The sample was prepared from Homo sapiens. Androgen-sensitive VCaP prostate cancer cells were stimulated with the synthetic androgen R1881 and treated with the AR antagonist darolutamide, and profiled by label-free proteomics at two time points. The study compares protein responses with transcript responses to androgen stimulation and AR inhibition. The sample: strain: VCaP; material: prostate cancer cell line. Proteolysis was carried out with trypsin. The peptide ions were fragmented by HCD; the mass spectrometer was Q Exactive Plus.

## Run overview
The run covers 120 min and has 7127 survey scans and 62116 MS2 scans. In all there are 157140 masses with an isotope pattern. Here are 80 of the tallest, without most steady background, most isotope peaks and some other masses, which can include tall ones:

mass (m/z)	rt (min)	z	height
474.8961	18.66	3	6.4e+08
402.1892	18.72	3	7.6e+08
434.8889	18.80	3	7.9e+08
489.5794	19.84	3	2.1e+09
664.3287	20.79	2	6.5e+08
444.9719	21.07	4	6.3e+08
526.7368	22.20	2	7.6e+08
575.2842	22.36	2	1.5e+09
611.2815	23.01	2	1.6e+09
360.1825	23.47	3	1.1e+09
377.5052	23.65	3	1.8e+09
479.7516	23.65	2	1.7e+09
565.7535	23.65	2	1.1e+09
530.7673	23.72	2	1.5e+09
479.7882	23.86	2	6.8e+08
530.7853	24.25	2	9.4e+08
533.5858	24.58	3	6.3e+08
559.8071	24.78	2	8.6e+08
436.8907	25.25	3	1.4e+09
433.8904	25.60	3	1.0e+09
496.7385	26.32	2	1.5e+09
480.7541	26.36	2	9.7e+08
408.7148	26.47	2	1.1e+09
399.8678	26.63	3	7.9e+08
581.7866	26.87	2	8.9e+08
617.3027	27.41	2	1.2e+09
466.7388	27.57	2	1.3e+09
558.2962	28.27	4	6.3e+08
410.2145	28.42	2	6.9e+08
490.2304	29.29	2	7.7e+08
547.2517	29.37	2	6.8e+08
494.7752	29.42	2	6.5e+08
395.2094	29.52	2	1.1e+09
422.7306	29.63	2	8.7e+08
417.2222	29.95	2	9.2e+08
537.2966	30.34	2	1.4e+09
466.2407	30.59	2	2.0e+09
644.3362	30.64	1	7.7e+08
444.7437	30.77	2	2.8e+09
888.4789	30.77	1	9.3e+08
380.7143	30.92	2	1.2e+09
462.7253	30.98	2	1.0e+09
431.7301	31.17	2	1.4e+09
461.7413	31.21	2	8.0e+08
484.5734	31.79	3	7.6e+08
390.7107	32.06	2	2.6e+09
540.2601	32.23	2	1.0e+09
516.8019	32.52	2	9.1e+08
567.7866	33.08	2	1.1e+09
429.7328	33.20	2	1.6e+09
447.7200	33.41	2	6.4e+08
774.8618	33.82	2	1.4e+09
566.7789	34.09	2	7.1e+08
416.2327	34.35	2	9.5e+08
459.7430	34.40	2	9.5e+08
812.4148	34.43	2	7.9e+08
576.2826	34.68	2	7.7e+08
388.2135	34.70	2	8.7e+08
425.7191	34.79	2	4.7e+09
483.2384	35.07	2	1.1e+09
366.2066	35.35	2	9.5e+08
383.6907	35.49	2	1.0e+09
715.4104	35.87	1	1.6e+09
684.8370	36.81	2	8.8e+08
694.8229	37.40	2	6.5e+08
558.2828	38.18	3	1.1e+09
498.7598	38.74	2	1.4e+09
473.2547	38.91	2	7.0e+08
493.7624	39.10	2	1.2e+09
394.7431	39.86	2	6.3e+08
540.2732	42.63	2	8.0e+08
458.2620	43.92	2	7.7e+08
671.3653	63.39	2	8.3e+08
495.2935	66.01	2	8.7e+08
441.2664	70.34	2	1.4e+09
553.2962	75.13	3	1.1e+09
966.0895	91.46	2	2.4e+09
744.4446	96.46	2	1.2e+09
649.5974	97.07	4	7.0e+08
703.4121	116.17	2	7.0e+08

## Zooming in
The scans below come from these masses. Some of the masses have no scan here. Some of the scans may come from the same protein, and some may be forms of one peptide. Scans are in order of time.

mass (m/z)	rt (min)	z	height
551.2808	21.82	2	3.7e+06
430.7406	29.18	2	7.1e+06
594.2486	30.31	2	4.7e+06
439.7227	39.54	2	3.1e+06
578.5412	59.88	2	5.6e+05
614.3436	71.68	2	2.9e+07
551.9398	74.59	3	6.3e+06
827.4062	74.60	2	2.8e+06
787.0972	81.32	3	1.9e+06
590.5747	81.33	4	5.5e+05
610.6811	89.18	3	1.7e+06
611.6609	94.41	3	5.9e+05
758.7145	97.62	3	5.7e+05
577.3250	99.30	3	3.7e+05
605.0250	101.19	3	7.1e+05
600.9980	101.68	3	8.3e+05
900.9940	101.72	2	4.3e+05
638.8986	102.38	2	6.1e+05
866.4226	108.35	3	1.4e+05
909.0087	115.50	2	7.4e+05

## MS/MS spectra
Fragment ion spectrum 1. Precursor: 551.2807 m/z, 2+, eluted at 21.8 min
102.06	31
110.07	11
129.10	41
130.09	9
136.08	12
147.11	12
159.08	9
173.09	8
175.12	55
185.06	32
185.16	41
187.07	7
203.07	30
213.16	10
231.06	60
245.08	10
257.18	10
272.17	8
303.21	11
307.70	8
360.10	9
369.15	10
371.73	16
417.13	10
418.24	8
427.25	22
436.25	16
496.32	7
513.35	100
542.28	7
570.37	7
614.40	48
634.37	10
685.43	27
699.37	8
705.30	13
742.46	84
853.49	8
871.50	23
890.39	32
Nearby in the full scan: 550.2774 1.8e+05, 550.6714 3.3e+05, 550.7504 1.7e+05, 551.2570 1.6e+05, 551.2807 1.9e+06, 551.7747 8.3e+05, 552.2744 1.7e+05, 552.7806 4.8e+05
Possible identities:
#1 DDEGATPIKR, near certain, 99%
From: Ubiquitin carboxyl-terminal hydrolase 34 (USP34, Q70CQ2)
Assigned peaks:
102.06	31 E immonium
110.07	11 unassigned
129.10	41 unassigned
130.09	9 unassigned
136.08	12 unassigned
147.11	12 unassigned
159.08	9 int. EG-CO
173.09	8 int. AT
175.12	55 y1+
185.06	32 unassigned
185.16	41 unassigned
187.07	7 int. EG
203.07	30 a2+
213.16	10 unassigned
231.06	60 b2+
245.08	10 int. DE
257.18	10 unassigned
272.17	8 unassigned
303.21	11 y2+
307.70	8 y5++
360.10	9 b3+
369.15	10 unassigned
371.73	16 y7++
417.13	10 b4+
418.24	8 unassigned
427.25	22 y8-H2O++
436.25	16 y8++
496.32	7 y4-NH3+
513.35	100 y4+
542.28	7 unassigned
570.37	7 unassigned
614.40	48 y5+
634.37	10 unassigned
685.43	27 y6+
699.37	8 unassigned
705.30	13 unassigned
742.46	84 y7+
853.49	8 y8-H2O+
871.50	23 y8+
890.39	32 unassigned

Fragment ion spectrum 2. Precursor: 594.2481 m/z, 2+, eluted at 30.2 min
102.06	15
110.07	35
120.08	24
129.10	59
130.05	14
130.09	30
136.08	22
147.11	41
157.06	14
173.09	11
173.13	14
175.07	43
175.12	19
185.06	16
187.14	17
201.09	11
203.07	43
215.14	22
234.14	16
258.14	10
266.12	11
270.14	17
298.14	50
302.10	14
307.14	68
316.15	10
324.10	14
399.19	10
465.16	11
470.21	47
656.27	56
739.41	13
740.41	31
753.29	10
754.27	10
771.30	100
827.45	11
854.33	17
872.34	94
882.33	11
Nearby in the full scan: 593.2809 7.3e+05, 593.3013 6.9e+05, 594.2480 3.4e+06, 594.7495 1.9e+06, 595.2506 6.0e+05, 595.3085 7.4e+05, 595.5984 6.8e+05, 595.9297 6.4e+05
Possible identities:
#1 DSLTN[+0.9840]GEYC[+57.0215]K, near certain, 99%
From: Sulfate transporter (SLC26A2, P50443)
Assigned peaks:
102.06	15 E immonium
110.07	35 unassigned
120.08	24 unassigned
129.10	59 y1-H2O+
130.05	14 unassigned
130.09	30 y1-NH3+
136.08	22 Y immonium
147.11	41 y1+
157.06	14 unassigned
173.09	11 unassigned
173.13	14 unassigned
175.07	43 a2+
175.12	19 unassigned
185.06	16 b2-H2O+
187.14	17 int. LT-CO
201.09	11 unassigned
203.07	43 b2+
215.14	22 int. LT
234.14	16 unassigned
258.14	10 unassigned
266.12	11 unassigned
270.14	17 unassigned
298.14	50 b3-H2O+
302.10	14 int. N[+0.9840]GE
307.14	68 y2+
316.15	10 b3+
324.10	14 int. YC[+57.0215]
399.19	10 b4-H2O+
465.16	11 int. N[+0.9840]GEY
470.21	47 y3+
656.27	56 y5+
739.41	13 unassigned
740.41	31 unassigned
753.29	10 y6-H2O+
754.27	10 y6-NH3+
771.30	100 y6+
827.45	11 unassigned
854.33	17 y7-H2O+
872.34	94 y7+
882.33	11 unassigned

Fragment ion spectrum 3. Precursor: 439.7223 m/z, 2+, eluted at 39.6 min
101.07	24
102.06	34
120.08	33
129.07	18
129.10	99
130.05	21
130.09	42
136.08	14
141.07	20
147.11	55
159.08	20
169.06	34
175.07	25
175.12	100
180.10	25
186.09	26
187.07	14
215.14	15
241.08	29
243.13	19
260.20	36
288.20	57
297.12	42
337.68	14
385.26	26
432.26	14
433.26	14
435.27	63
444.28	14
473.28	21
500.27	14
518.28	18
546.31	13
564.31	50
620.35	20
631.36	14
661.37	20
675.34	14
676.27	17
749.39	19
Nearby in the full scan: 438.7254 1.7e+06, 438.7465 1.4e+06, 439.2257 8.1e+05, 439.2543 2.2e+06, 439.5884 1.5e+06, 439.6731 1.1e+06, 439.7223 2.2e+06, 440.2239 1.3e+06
Possible identities:
#1 EGQEFLR, near certain, 99%
From: Ubiquitin carboxyl-terminal hydrolase 34 (USP34, Q70CQ2)
Assigned peaks:
101.07	24 Q immonium
102.06	34 a1+
120.08	33 F immonium
129.07	18 unassigned
129.10	99 unassigned
130.05	21 unassigned
130.09	42 unassigned
136.08	14 unassigned
141.07	20 unassigned
147.11	55 unassigned
159.08	20 a2+
169.06	34 b2-H2O+
175.07	25 unassigned
175.12	100 y1+
180.10	25 unassigned
186.09	26 int. GQ
187.07	14 b2+
215.14	15 unassigned
241.08	29 unassigned
243.13	19 unassigned
260.20	36 unassigned
288.20	57 y2+
297.12	42 b3-H2O+
337.68	14 y5-H2O++
385.26	26 unassigned
432.26	14 unassigned
433.26	14 unassigned
435.27	63 y3+
444.28	14 unassigned
473.28	21 unassigned
500.27	14 unassigned
518.28	18 unassigned
546.31	13 y4-H2O+
564.31	50 y4+
620.35	20 unassigned
631.36	14 unassigned
661.37	20 unassigned
675.34	14 y5-NH3+
676.27	17 unassigned
749.39	19 y6+

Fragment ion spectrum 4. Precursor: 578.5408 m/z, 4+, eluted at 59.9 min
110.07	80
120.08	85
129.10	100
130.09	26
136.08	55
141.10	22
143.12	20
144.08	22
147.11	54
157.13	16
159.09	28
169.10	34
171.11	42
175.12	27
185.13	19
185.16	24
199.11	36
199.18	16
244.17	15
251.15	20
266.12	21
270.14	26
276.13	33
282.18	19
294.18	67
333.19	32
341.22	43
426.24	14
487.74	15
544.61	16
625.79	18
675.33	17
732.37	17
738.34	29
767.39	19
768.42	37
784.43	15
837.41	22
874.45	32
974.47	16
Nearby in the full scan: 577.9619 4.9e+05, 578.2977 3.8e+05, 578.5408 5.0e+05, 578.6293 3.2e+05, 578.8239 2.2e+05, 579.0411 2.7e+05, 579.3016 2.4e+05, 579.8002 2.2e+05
Possible identities:
#1 LHENYNSSIAGHIPTGFMPPK as its M+1 isotope, very likely, 85%
From: Sulfate transporter (SLC26A2, P50443)
Assigned peaks:
110.07	80 H immonium
120.08	85 F immonium
129.10	100 y1-H2O+
130.09	26 y1-NH3+
136.08	55 Y immonium
141.10	22 unassigned
143.12	20 unassigned
144.08	22 unassigned
147.11	54 y1+
157.13	16 unassigned
159.09	28 unassigned
169.10	34 unassigned
171.11	42 y3++
175.12	27 unassigned
185.13	19 unassigned
185.16	24 unassigned
199.11	36 unassigned
199.18	16 unassigned
244.17	15 y2+
251.15	20 b2+
266.12	21 int. AGH
270.14	26 unassigned
276.13	33 unassigned
282.18	19 unassigned
294.18	67 unassigned
333.19	32 unassigned
341.22	43 y3+
426.24	14 unassigned
487.74	15 unassigned
544.61	16 unassigned
625.79	18 unassigned
675.33	17 unassigned
732.37	17 unassigned
738.34	29 unassigned
767.39	19 unassigned
768.42	37 unassigned
784.43	15 unassigned
837.41	22 b16-H2O++
874.45	32 y8+
974.47	16 unassigned

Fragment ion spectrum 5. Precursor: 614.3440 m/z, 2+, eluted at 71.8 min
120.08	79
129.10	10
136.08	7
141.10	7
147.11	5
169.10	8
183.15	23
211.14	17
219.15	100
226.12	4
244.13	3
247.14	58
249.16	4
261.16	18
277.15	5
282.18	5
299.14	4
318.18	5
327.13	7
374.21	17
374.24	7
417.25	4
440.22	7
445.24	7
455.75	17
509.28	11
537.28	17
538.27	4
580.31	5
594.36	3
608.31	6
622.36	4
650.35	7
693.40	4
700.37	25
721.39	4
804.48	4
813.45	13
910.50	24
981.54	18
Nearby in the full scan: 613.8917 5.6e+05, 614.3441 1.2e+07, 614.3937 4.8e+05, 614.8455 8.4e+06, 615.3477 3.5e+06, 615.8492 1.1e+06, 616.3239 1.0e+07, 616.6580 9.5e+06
Possible identities:
#1 FVAPLYYINK, near certain, 99%
From: Sulfate transporter (SLC26A2, P50443)
Assigned peaks:
120.08	79 F immonium
129.10	10 y1-H2O+
136.08	7 Y immonium
141.10	7 int. AP-CO
147.11	5 y1+
169.10	8 int. AP
183.15	23 int. PL-CO
211.14	17 int. PL
219.15	100 a2+
226.12	4 unassigned
244.13	3 y2-NH3+
247.14	58 b2+
249.16	4 int. LY-CO
261.16	18 y2+
277.15	5 int. LY
282.18	5 int. APL
299.14	4 int. YY-CO
318.18	5 b3+
327.13	7 int. YY
374.21	17 int. PLY
374.24	7 y3+
417.25	4 unassigned
440.22	7 int. LYY
445.24	7 int. APLY
455.75	17 y7++
509.28	11 unassigned
537.28	17 unassigned
538.27	4 unassigned
580.31	5 unassigned
594.36	3 unassigned
608.31	6 unassigned
622.36	4 unassigned
650.35	7 int. PLYYI
693.40	4 unassigned
700.37	25 y5+
721.39	4 unassigned
804.48	4 unassigned
813.45	13 y6+
910.50	24 y7+
981.54	18 y8+

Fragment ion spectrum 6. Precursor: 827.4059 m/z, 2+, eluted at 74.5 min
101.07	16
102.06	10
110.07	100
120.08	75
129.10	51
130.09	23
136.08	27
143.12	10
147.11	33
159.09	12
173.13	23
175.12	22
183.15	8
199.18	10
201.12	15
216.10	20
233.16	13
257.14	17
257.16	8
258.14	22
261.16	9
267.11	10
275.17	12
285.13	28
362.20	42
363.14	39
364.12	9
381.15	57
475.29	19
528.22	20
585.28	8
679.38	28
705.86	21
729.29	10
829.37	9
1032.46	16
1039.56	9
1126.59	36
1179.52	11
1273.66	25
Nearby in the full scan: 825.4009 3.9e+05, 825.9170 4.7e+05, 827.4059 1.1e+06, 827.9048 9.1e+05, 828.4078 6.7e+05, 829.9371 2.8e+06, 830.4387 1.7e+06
Possible identities:
#1 NEHFSNVFGFLSQK, near certain, 99%
From: Vacuolar protein sorting-associated protein 33B (VPS33B, Q9H267)
Assigned peaks:
101.07	16 Q immonium
102.06	10 E immonium
110.07	100 H immonium
120.08	75 F immonium
129.10	51 y1-H2O+
130.09	23 y1-NH3+
136.08	27 unassigned
143.12	10 unassigned
147.11	33 y1+
159.09	12 unassigned
173.13	23 int. LS-CO
175.12	22 unassigned
183.15	8 unassigned
199.18	10 unassigned
201.12	15 int. LS
216.10	20 a2+
233.16	13 int. FL-CO
257.14	17 int. HF-CO
257.16	8 y2-H2O+
258.14	22 y2-NH3+
261.16	9 int. FL
267.11	10 int. EH
275.17	12 y2+
285.13	28 int. HF
362.20	42 y3+
363.14	39 b3-H2O+
364.12	9 b3-NH3+
381.15	57 b3+
475.29	19 y4+
528.22	20 b4+
585.28	8 unassigned
679.38	28 y6+
705.86	21 y12++
729.29	10 b6+
829.37	9 unassigned
1032.46	16 b9+
1039.56	9 y9+
1126.59	36 y10+
1179.52	11 b10+
1273.66	25 y11+

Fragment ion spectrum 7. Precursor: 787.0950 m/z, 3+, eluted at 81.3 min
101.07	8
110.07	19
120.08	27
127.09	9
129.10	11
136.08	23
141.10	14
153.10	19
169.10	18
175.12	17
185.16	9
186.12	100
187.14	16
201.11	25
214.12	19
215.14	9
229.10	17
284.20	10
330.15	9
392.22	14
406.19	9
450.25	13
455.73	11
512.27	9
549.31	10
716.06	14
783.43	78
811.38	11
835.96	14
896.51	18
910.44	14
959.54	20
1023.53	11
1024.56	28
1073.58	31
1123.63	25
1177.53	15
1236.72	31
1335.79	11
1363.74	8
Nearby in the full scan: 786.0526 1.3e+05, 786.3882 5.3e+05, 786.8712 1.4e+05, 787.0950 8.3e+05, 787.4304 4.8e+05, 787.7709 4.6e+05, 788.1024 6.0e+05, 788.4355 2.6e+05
Possible identities:
#1 NVPMTGSISHVLVQLPHVFQR, near certain, 99%
From: U3 small nucleolar RNA-associated protein 25 homolog (UTP25, Q68CQ4)
Assigned peaks:
101.07	8 Q immonium
110.07	19 H immonium
120.08	27 F immonium
127.09	9 unassigned
129.10	11 unassigned
136.08	23 unassigned
141.10	14 unassigned
153.10	19 unassigned
169.10	18 unassigned
175.12	17 y1+
185.16	9 unassigned
186.12	100 a2+
187.14	16 unassigned
201.11	25 int. PM-CO
214.12	19 b2+
215.14	9 unassigned
229.10	17 int. PM
284.20	10 unassigned
330.15	9 int. PMT
392.22	14 y6++
406.19	9 unassigned
450.25	13 y3+
455.73	11 unassigned
512.27	9 unassigned
549.31	10 y4+
716.06	14 y19+++
783.43	78 y6+
811.38	11 unassigned
835.96	14 unassigned
896.51	18 y7+
910.44	14 unassigned
959.54	20 y17++
1023.53	11 unassigned
1024.56	28 y8+
1073.58	31 y19++
1123.63	25 y9+
1177.53	15 unassigned
1236.72	31 y10+
1335.79	11 y11+
1363.74	8 unassigned

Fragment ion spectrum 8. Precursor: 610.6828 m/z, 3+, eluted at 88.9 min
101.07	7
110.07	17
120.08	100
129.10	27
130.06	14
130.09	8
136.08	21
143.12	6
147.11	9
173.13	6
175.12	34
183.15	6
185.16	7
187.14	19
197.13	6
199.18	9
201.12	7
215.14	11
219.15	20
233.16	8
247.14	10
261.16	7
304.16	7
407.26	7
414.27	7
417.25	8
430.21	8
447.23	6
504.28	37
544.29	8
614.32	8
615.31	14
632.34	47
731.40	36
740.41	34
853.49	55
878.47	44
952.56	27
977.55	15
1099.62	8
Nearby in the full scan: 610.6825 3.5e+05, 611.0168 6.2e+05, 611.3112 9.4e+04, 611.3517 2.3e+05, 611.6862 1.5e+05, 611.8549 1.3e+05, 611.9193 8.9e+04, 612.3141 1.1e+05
Possible identities:
#1 KGFNPPVLVFVQSIER, near certain, 99%
From: Probable ATP-dependent RNA helicase DDX52 (DDX52, Q9Y2R4)
Assigned peaks:
101.07	7 Q immonium
110.07	17 unassigned
120.08	100 F immonium
129.10	27 unassigned
130.06	14 unassigned
130.09	8 unassigned
136.08	21 unassigned
143.12	6 unassigned
147.11	9 unassigned
173.13	6 int. SI-CO
175.12	34 y1+
183.15	6 unassigned
185.16	7 unassigned
187.14	19 unassigned
197.13	6 int. PV
199.18	9 unassigned
201.12	7 int. SI
215.14	11 unassigned
219.15	20 int. VF-CO
233.16	8 unassigned
247.14	10 int. VF
261.16	7 unassigned
304.16	7 y2+
407.26	7 int. PPVL
414.27	7 unassigned
417.25	8 y3+
430.21	8 b4-NH3+
447.23	6 b4+
504.28	37 y4+
544.29	8 b5+
614.32	8 y5-H2O+
615.31	14 y5-NH3+
632.34	47 y5+
731.40	36 y6+
740.41	34 b7+
853.49	55 b8+
878.47	44 y7+
952.56	27 b9+
977.55	15 y8+
1099.62	8 unassigned

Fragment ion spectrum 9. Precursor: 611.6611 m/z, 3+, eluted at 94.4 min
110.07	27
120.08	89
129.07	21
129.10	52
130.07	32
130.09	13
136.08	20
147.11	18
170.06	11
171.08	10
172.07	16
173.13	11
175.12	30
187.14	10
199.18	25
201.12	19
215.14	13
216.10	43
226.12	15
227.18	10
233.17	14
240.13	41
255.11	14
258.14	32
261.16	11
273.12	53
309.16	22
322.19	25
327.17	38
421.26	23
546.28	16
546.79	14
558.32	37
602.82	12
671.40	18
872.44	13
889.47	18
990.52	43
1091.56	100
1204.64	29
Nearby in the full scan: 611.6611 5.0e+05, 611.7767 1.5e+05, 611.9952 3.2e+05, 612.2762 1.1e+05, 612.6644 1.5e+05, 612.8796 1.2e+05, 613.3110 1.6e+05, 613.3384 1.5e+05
Possible identities:
#1 TNGVGSLITTW[+31.9898]IHVFR, very likely, 90%
From: Sulfate transporter (SLC26A2, P50443)
Assigned peaks:
110.07	27 H immonium
120.08	89 F immonium
129.07	21 unassigned
129.10	52 unassigned
130.07	32 unassigned
130.09	13 unassigned
136.08	20 unassigned
147.11	18 unassigned
170.06	11 unassigned
171.08	10 unassigned
172.07	16 int. NG
173.13	11 int. SL-CO
175.12	30 y1+
187.14	10 int. IT-CO
199.18	25 int. LI-CO
201.12	19 int. SL
215.14	13 int. IT
216.10	43 b2+
226.12	15 unassigned
227.18	10 int. LI
233.17	14 unassigned
240.13	41 int. GSL-H2O
255.11	14 b3-H2O+
258.14	32 int. GSL
261.16	11 unassigned
273.12	53 b3+
309.16	22 unassigned
322.19	25 y2+
327.17	38 unassigned
421.26	23 y3+
546.28	16 y8++
546.79	14 unassigned
558.32	37 y4+
602.82	12 y9++
671.40	18 y5+
872.44	13 y6-NH3+
889.47	18 y6+
990.52	43 y7+
1091.56	100 y8+
1204.64	29 y9+

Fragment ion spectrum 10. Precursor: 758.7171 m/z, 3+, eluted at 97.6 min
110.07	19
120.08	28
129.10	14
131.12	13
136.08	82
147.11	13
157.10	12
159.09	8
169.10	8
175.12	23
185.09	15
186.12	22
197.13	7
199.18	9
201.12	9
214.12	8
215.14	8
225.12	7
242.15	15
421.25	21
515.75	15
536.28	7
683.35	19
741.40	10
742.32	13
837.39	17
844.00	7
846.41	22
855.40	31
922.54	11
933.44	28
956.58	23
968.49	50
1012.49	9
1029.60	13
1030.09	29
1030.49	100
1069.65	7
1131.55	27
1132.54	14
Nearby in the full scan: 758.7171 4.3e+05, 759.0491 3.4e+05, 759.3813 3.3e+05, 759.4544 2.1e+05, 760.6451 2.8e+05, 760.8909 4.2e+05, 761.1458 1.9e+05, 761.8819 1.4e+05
Possible identities:
#1 DAVMSHTLIYIPSYFDFVR, near certain, 99%
From: U3 small nucleolar RNA-associated protein 25 homolog (UTP25, Q68CQ4)
Assigned peaks:
110.07	19 H immonium
120.08	28 F immonium
129.10	14 unassigned
131.12	13 unassigned
136.08	82 Y immonium
147.11	13 unassigned
157.10	12 int. PS-CO
159.09	8 unassigned
169.10	8 unassigned
175.12	23 y1+
185.09	15 int. PS
186.12	22 unassigned
197.13	7 int. TL-H2O
199.18	9 unassigned
201.12	9 unassigned
214.12	8 unassigned
215.14	8 int. TL
225.12	7 unassigned
242.15	15 unassigned
421.25	21 y3+
515.75	15 y8++
536.28	7 y4+
683.35	19 y5+
741.40	10 unassigned
742.32	13 b7+
837.39	17 b8-H2O+
844.00	7 unassigned
846.41	22 y6+
855.40	31 b8+
922.54	11 unassigned
933.44	28 y7+
956.58	23 unassigned
968.49	50 b9+
1012.49	9 y8-H2O+
1029.60	13 unassigned
1030.09	29 unassigned
1030.49	100 y8+
1069.65	7 unassigned
1131.55	27 b10+
1132.54	14 unassigned

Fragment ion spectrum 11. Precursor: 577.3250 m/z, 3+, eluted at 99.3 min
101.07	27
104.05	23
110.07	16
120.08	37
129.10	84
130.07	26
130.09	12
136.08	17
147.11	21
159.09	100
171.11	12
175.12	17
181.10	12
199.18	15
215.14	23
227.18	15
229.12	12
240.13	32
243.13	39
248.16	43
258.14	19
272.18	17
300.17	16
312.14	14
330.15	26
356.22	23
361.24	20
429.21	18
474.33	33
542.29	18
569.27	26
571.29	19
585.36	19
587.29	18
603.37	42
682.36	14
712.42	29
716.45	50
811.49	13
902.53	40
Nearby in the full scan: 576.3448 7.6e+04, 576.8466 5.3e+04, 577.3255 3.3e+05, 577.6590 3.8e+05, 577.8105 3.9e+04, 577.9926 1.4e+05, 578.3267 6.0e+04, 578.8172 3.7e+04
Possible identities:
#1 EKPTMLQWIELLTK, near certain, 99%
From: Ubiquitin carboxyl-terminal hydrolase 34 (USP34, Q70CQ2)
Assigned peaks:
101.07	27 Q immonium
104.05	23 M immonium
110.07	16 unassigned
120.08	37 unassigned
129.10	84 y1-H2O+
130.07	26 unassigned
130.09	12 y1-NH3+
136.08	17 unassigned
147.11	21 y1+
159.09	100 W immonium
171.11	12 unassigned
175.12	17 unassigned
181.10	12 unassigned
199.18	15 int. LL-CO
215.14	23 int. LT
227.18	15 int. LL
229.12	12 unassigned
240.13	32 b2-H2O+
243.13	39 int. IE
248.16	43 y2+
258.14	19 b2+
272.18	17 int. WI-CO
300.17	16 int. WI
312.14	14 int. PTM-H2O
330.15	26 int. PTM
356.22	23 int. IEL
361.24	20 y3+
429.21	18 int. WIE
474.33	33 y4+
542.29	18 int. WIEL
569.27	26 b5-H2O+
571.29	19 int. PTMLQ
585.36	19 y5-H2O+
587.29	18 b5+
603.37	42 y5+
682.36	14 b6-H2O+
712.42	29 unassigned
716.45	50 y6+
811.49	13 unassigned
902.53	40 y7+

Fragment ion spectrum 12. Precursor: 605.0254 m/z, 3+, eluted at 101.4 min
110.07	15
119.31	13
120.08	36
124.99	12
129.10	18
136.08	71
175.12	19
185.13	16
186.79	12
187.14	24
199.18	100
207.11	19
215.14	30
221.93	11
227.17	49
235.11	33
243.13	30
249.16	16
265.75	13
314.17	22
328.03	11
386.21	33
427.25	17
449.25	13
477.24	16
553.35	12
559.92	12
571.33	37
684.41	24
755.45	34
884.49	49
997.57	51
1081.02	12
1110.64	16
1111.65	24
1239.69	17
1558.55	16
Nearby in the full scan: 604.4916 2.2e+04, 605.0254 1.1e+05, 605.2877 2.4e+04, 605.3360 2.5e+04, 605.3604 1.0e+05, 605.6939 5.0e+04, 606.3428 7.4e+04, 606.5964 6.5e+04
Possible identities:
#1 LLYALEIIEALGKPNR, near certain, 99%
From: Ubiquitin carboxyl-terminal hydrolase 34 (USP34, Q70CQ2)
Assigned peaks:
110.07	15 unassigned
119.31	13 unassigned
120.08	36 unassigned
124.99	12 unassigned
129.10	18 unassigned
136.08	71 Y immonium
175.12	19 y1+
185.13	16 int. AL
186.79	12 unassigned
187.14	24 unassigned
199.18	100 a2+
207.11	19 int. YA-CO
215.14	30 int. LE-CO
221.93	11 unassigned
227.17	49 b2+
235.11	33 int. YA
243.13	30 int. LE
249.16	16 unassigned
265.75	13 unassigned
314.17	22 int. ALE
328.03	11 unassigned
386.21	33 y3+
427.25	17 int. ALEI
449.25	13 unassigned
477.24	16 int. YALE
553.35	12 unassigned
559.92	12 unassigned
571.33	37 y5+
684.41	24 y6+
755.45	34 y7+
884.49	49 y8+
997.57	51 y9+
1081.02	12 unassigned
1110.64	16 unassigned
1111.65	24 b10-H2O+
1239.69	17 y11+
1558.55	16 unassigned

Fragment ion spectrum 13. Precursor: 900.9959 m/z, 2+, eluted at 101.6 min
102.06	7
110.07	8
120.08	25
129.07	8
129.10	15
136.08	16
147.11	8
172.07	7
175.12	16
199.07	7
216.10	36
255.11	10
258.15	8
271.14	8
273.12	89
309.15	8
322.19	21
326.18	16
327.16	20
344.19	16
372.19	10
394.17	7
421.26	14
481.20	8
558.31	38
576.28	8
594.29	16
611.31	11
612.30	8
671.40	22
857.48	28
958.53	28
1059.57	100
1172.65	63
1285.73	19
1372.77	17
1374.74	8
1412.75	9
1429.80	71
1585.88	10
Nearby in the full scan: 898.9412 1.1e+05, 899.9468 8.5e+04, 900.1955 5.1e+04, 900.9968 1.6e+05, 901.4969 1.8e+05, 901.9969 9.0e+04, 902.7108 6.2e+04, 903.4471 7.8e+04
Against scan 9, the neutral mass is about 31.98 Da lighter. Shared peaks include scan 9's b2+, b3+, y1+, y2+, y3+, y4+ and y5+. Moved by the same mass: that scan's y6+ to 857.48, y7+ to 958.53, y8+ to 1059.57, y9+ to 1172.65.
Possible identities:
#1 TNGVGSLITTWIHVFR, near certain, 99%
From: Sulfate transporter (SLC26A2, P50443)
Assigned peaks:
102.06	7 unassigned
110.07	8 H immonium
120.08	25 F immonium
129.07	8 unassigned
129.10	15 unassigned
136.08	16 unassigned
147.11	8 unassigned
172.07	7 int. NG
175.12	16 y1+
199.07	7 b2-NH3+
216.10	36 b2+
255.11	10 b3-H2O+
258.15	8 int. GSL
271.14	8 int. NGV
273.12	89 b3+
309.15	8 unassigned
322.19	21 y2+
326.18	16 unassigned
327.16	20 unassigned
344.19	16 a4+
372.19	10 b4+
394.17	7 unassigned
421.26	14 y3+
481.20	8 unassigned
558.31	38 y4+
576.28	8 unassigned
594.29	16 unassigned
611.31	11 b7-H2O+
612.30	8 b7-NH3+
671.40	22 y5+
857.48	28 y6+
958.53	28 y7+
1059.57	100 y8+
1172.65	63 y9+
1285.73	19 y10+
1372.77	17 y11+
1374.74	8 unassigned
1412.75	9 unassigned
1429.80	71 y12+
1585.88	10 y14+

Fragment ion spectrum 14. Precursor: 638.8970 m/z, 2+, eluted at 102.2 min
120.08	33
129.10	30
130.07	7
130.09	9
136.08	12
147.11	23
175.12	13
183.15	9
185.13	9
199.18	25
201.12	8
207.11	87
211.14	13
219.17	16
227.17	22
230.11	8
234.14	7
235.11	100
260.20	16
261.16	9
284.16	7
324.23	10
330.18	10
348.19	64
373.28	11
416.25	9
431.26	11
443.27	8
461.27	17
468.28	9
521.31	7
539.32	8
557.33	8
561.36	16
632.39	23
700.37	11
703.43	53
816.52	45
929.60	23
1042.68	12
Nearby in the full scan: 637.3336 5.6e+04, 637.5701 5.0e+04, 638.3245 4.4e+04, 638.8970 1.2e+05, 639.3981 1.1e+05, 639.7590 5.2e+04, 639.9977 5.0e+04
Possible identities:
#1 SFLLLAASTLLK, near certain, 99%
From: Ubiquitin carboxyl-terminal hydrolase 34 (USP34, Q70CQ2)
Assigned peaks:
120.08	33 F immonium
129.10	30 y1-H2O+
130.07	7 unassigned
130.09	9 y1-NH3+
136.08	12 unassigned
147.11	23 y1+
175.12	13 unassigned
183.15	9 unassigned
185.13	9 int. LA
199.18	25 int. LL-CO
201.12	8 unassigned
207.11	87 a2+
211.14	13 unassigned
219.17	16 unassigned
227.17	22 int. LL
230.11	8 int. AAS
234.14	7 unassigned
235.11	100 b2+
260.20	16 y2+
261.16	9 int. FL
284.16	7 unassigned
324.23	10 unassigned
330.18	10 b3-H2O+
348.19	64 b3+
373.28	11 y3+
416.25	9 unassigned
431.26	11 unassigned
443.27	8 b4-H2O+
461.27	17 b4+
468.28	9 unassigned
521.31	7 unassigned
539.32	8 unassigned
557.33	8 unassigned
561.36	16 y5+
632.39	23 y6+
700.37	11 unassigned
703.43	53 y7+
816.52	45 y8+
929.60	23 y9+
1042.68	12 y10+

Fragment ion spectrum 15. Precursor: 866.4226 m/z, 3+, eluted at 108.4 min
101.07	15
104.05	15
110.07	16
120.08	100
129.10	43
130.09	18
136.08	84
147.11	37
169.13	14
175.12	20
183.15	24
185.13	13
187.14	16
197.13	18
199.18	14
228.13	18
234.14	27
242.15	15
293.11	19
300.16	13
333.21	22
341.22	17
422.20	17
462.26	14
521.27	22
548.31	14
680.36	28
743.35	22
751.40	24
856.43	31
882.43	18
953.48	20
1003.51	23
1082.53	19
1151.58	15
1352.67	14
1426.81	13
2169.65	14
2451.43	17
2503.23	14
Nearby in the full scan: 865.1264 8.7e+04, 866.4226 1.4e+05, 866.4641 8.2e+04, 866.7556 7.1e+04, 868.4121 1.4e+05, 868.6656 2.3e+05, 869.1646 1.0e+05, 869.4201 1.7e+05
Possible identities:
#1 KEEENLLFYSVYEAMAFAEVSK, near certain, 99%
From: Sulfate transporter (SLC26A2, P50443)
Assigned peaks:
101.07	15 unassigned
104.05	15 M immonium
110.07	16 unassigned
120.08	100 F immonium
129.10	43 y1-H2O+
130.09	18 y1-NH3+
136.08	84 Y immonium
147.11	37 y1+
169.13	14 unassigned
175.12	20 unassigned
183.15	24 unassigned
185.13	13 unassigned
187.14	16 unassigned
197.13	18 unassigned
199.18	14 unassigned
228.13	18 int. NL
234.14	27 y2+
242.15	15 unassigned
293.11	19 int. YE
300.16	13 int. AEV
333.21	22 y3+
341.22	17 int. NLL
422.20	17 unassigned
462.26	14 y4+
521.27	22 unassigned
548.31	14 unassigned
680.36	28 y6+
743.35	22 b6+
751.40	24 y7+
856.43	31 b7+
882.43	18 y8+
953.48	20 y9+
1003.51	23 b8+
1082.53	19 y10+
1151.58	15 unassigned
1352.67	14 b11+
1426.81	13 unassigned
2169.65	14 unassigned
2451.43	17 unassigned
2503.23	14 unassigned

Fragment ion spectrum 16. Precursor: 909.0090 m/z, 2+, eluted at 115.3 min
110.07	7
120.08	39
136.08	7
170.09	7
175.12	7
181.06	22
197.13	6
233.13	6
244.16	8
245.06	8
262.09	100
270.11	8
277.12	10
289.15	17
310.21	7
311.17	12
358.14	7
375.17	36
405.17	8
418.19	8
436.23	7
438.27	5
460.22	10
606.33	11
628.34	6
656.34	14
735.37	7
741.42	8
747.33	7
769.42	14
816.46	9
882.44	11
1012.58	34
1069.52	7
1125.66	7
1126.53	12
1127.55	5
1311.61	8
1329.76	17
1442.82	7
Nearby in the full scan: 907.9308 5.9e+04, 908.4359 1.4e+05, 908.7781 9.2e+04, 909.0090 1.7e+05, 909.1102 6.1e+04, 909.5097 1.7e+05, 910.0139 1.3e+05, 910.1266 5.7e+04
Possible identities:
#1 NM[+15.9949]ILGFLPVLQW[+31.9898]LPK, very likely, 85%
From: Sulfate transporter (SLC26A2, P50443)
Assigned peaks:
110.07	7 unassigned
120.08	39 F immonium
136.08	7 unassigned
170.09	7 unassigned
175.12	7 unassigned
181.06	22 unassigned
197.13	6 int. PV
233.13	6 unassigned
244.16	8 y2+
245.06	8 b2-NH3+
262.09	100 b2+
270.11	8 unassigned
277.12	10 unassigned
289.15	17 unassigned
310.21	7 int. LPV
311.17	12 b3-CH4SO+
358.14	7 b3-NH3+
375.17	36 b3+
405.17	8 unassigned
418.19	8 unassigned
436.23	7 unassigned
438.27	5 int. PVLQ
460.22	10 int. LQW[+31.9898]
606.33	11 unassigned
628.34	6 b6-CH4SO+
656.34	14 int. PVLQW[+31.9898]
735.37	7 unassigned
741.42	8 b7-CH4SO+
747.33	7 unassigned
769.42	14 int. PVLQW[+31.9898]L
816.46	9 y6+
882.44	11 unassigned
1012.58	34 y8+
1069.52	7 unassigned
1125.66	7 y9+
1126.53	12 unassigned
1127.55	5 unassigned
1311.61	8 unassigned
1329.76	17 y11+
1442.82	7 y12+

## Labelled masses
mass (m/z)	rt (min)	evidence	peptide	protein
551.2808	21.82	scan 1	DDEGATPIKR	USP34
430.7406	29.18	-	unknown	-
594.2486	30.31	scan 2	DSLTN[+0.9840]GEYC[+57.0215]K	SLC26A2
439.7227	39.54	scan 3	EGQEFLR	USP34
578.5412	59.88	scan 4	LHENYNSSIAGHIPTGFMPPK as its M+1 isotope	SLC26A2
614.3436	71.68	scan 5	FVAPLYYINK	SLC26A2
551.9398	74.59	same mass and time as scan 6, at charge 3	NEHFSNVFGFLSQK	VPS33B
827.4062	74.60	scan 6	NEHFSNVFGFLSQK	VPS33B
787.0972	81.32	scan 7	NVPMTGSISHVLVQLPHVFQR	UTP25
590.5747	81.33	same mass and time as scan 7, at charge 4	NVPMTGSISHVLVQLPHVFQR	UTP25
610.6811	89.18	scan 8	KGFNPPVLVFVQSIER	DDX52
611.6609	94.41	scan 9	TNGVGSLITTW[+31.9898]IHVFR	SLC26A2
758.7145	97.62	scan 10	DAVMSHTLIYIPSYFDFVR	UTP25
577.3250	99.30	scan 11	EKPTMLQWIELLTK	USP34
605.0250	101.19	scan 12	LLYALEIIEALGKPNR	USP34
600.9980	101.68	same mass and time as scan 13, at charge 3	TNGVGSLITTWIHVFR	SLC26A2
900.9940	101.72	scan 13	TNGVGSLITTWIHVFR	SLC26A2
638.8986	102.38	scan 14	SFLLLAASTLLK	USP34
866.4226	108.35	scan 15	KEEENLLFYSVYEAMAFAEVSK	SLC26A2
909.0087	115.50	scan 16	NM[+15.9949]ILGFLPVLQW[+31.9898]LPK	SLC26A2

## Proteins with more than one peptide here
- Scans 1, 3, 11, 12 and 14: 5 peptides of Ubiquitin carboxyl-terminal hydrolase 34 (USP34, Q70CQ2). These scans cover residues 1437-1452, 1694-1705, 1809-1815, 2321-2334 and 3345-3354 of its 3546 residues.
- Scans 2, 4, 5, 9, 13, 15 and 16: 6 peptides of Sulfate transporter (SLC26A2, P50443). These scans cover residues 87-101, 280-295, 352-372, 583-592 and 692-723 of its 739 residues.
- Scans 7 and 10: 2 peptides of U3 small nucleolar RNA-associated protein 25 homolog (UTP25, Q68CQ4). These scans cover residues 561-581 and 608-626 of its 756 residues.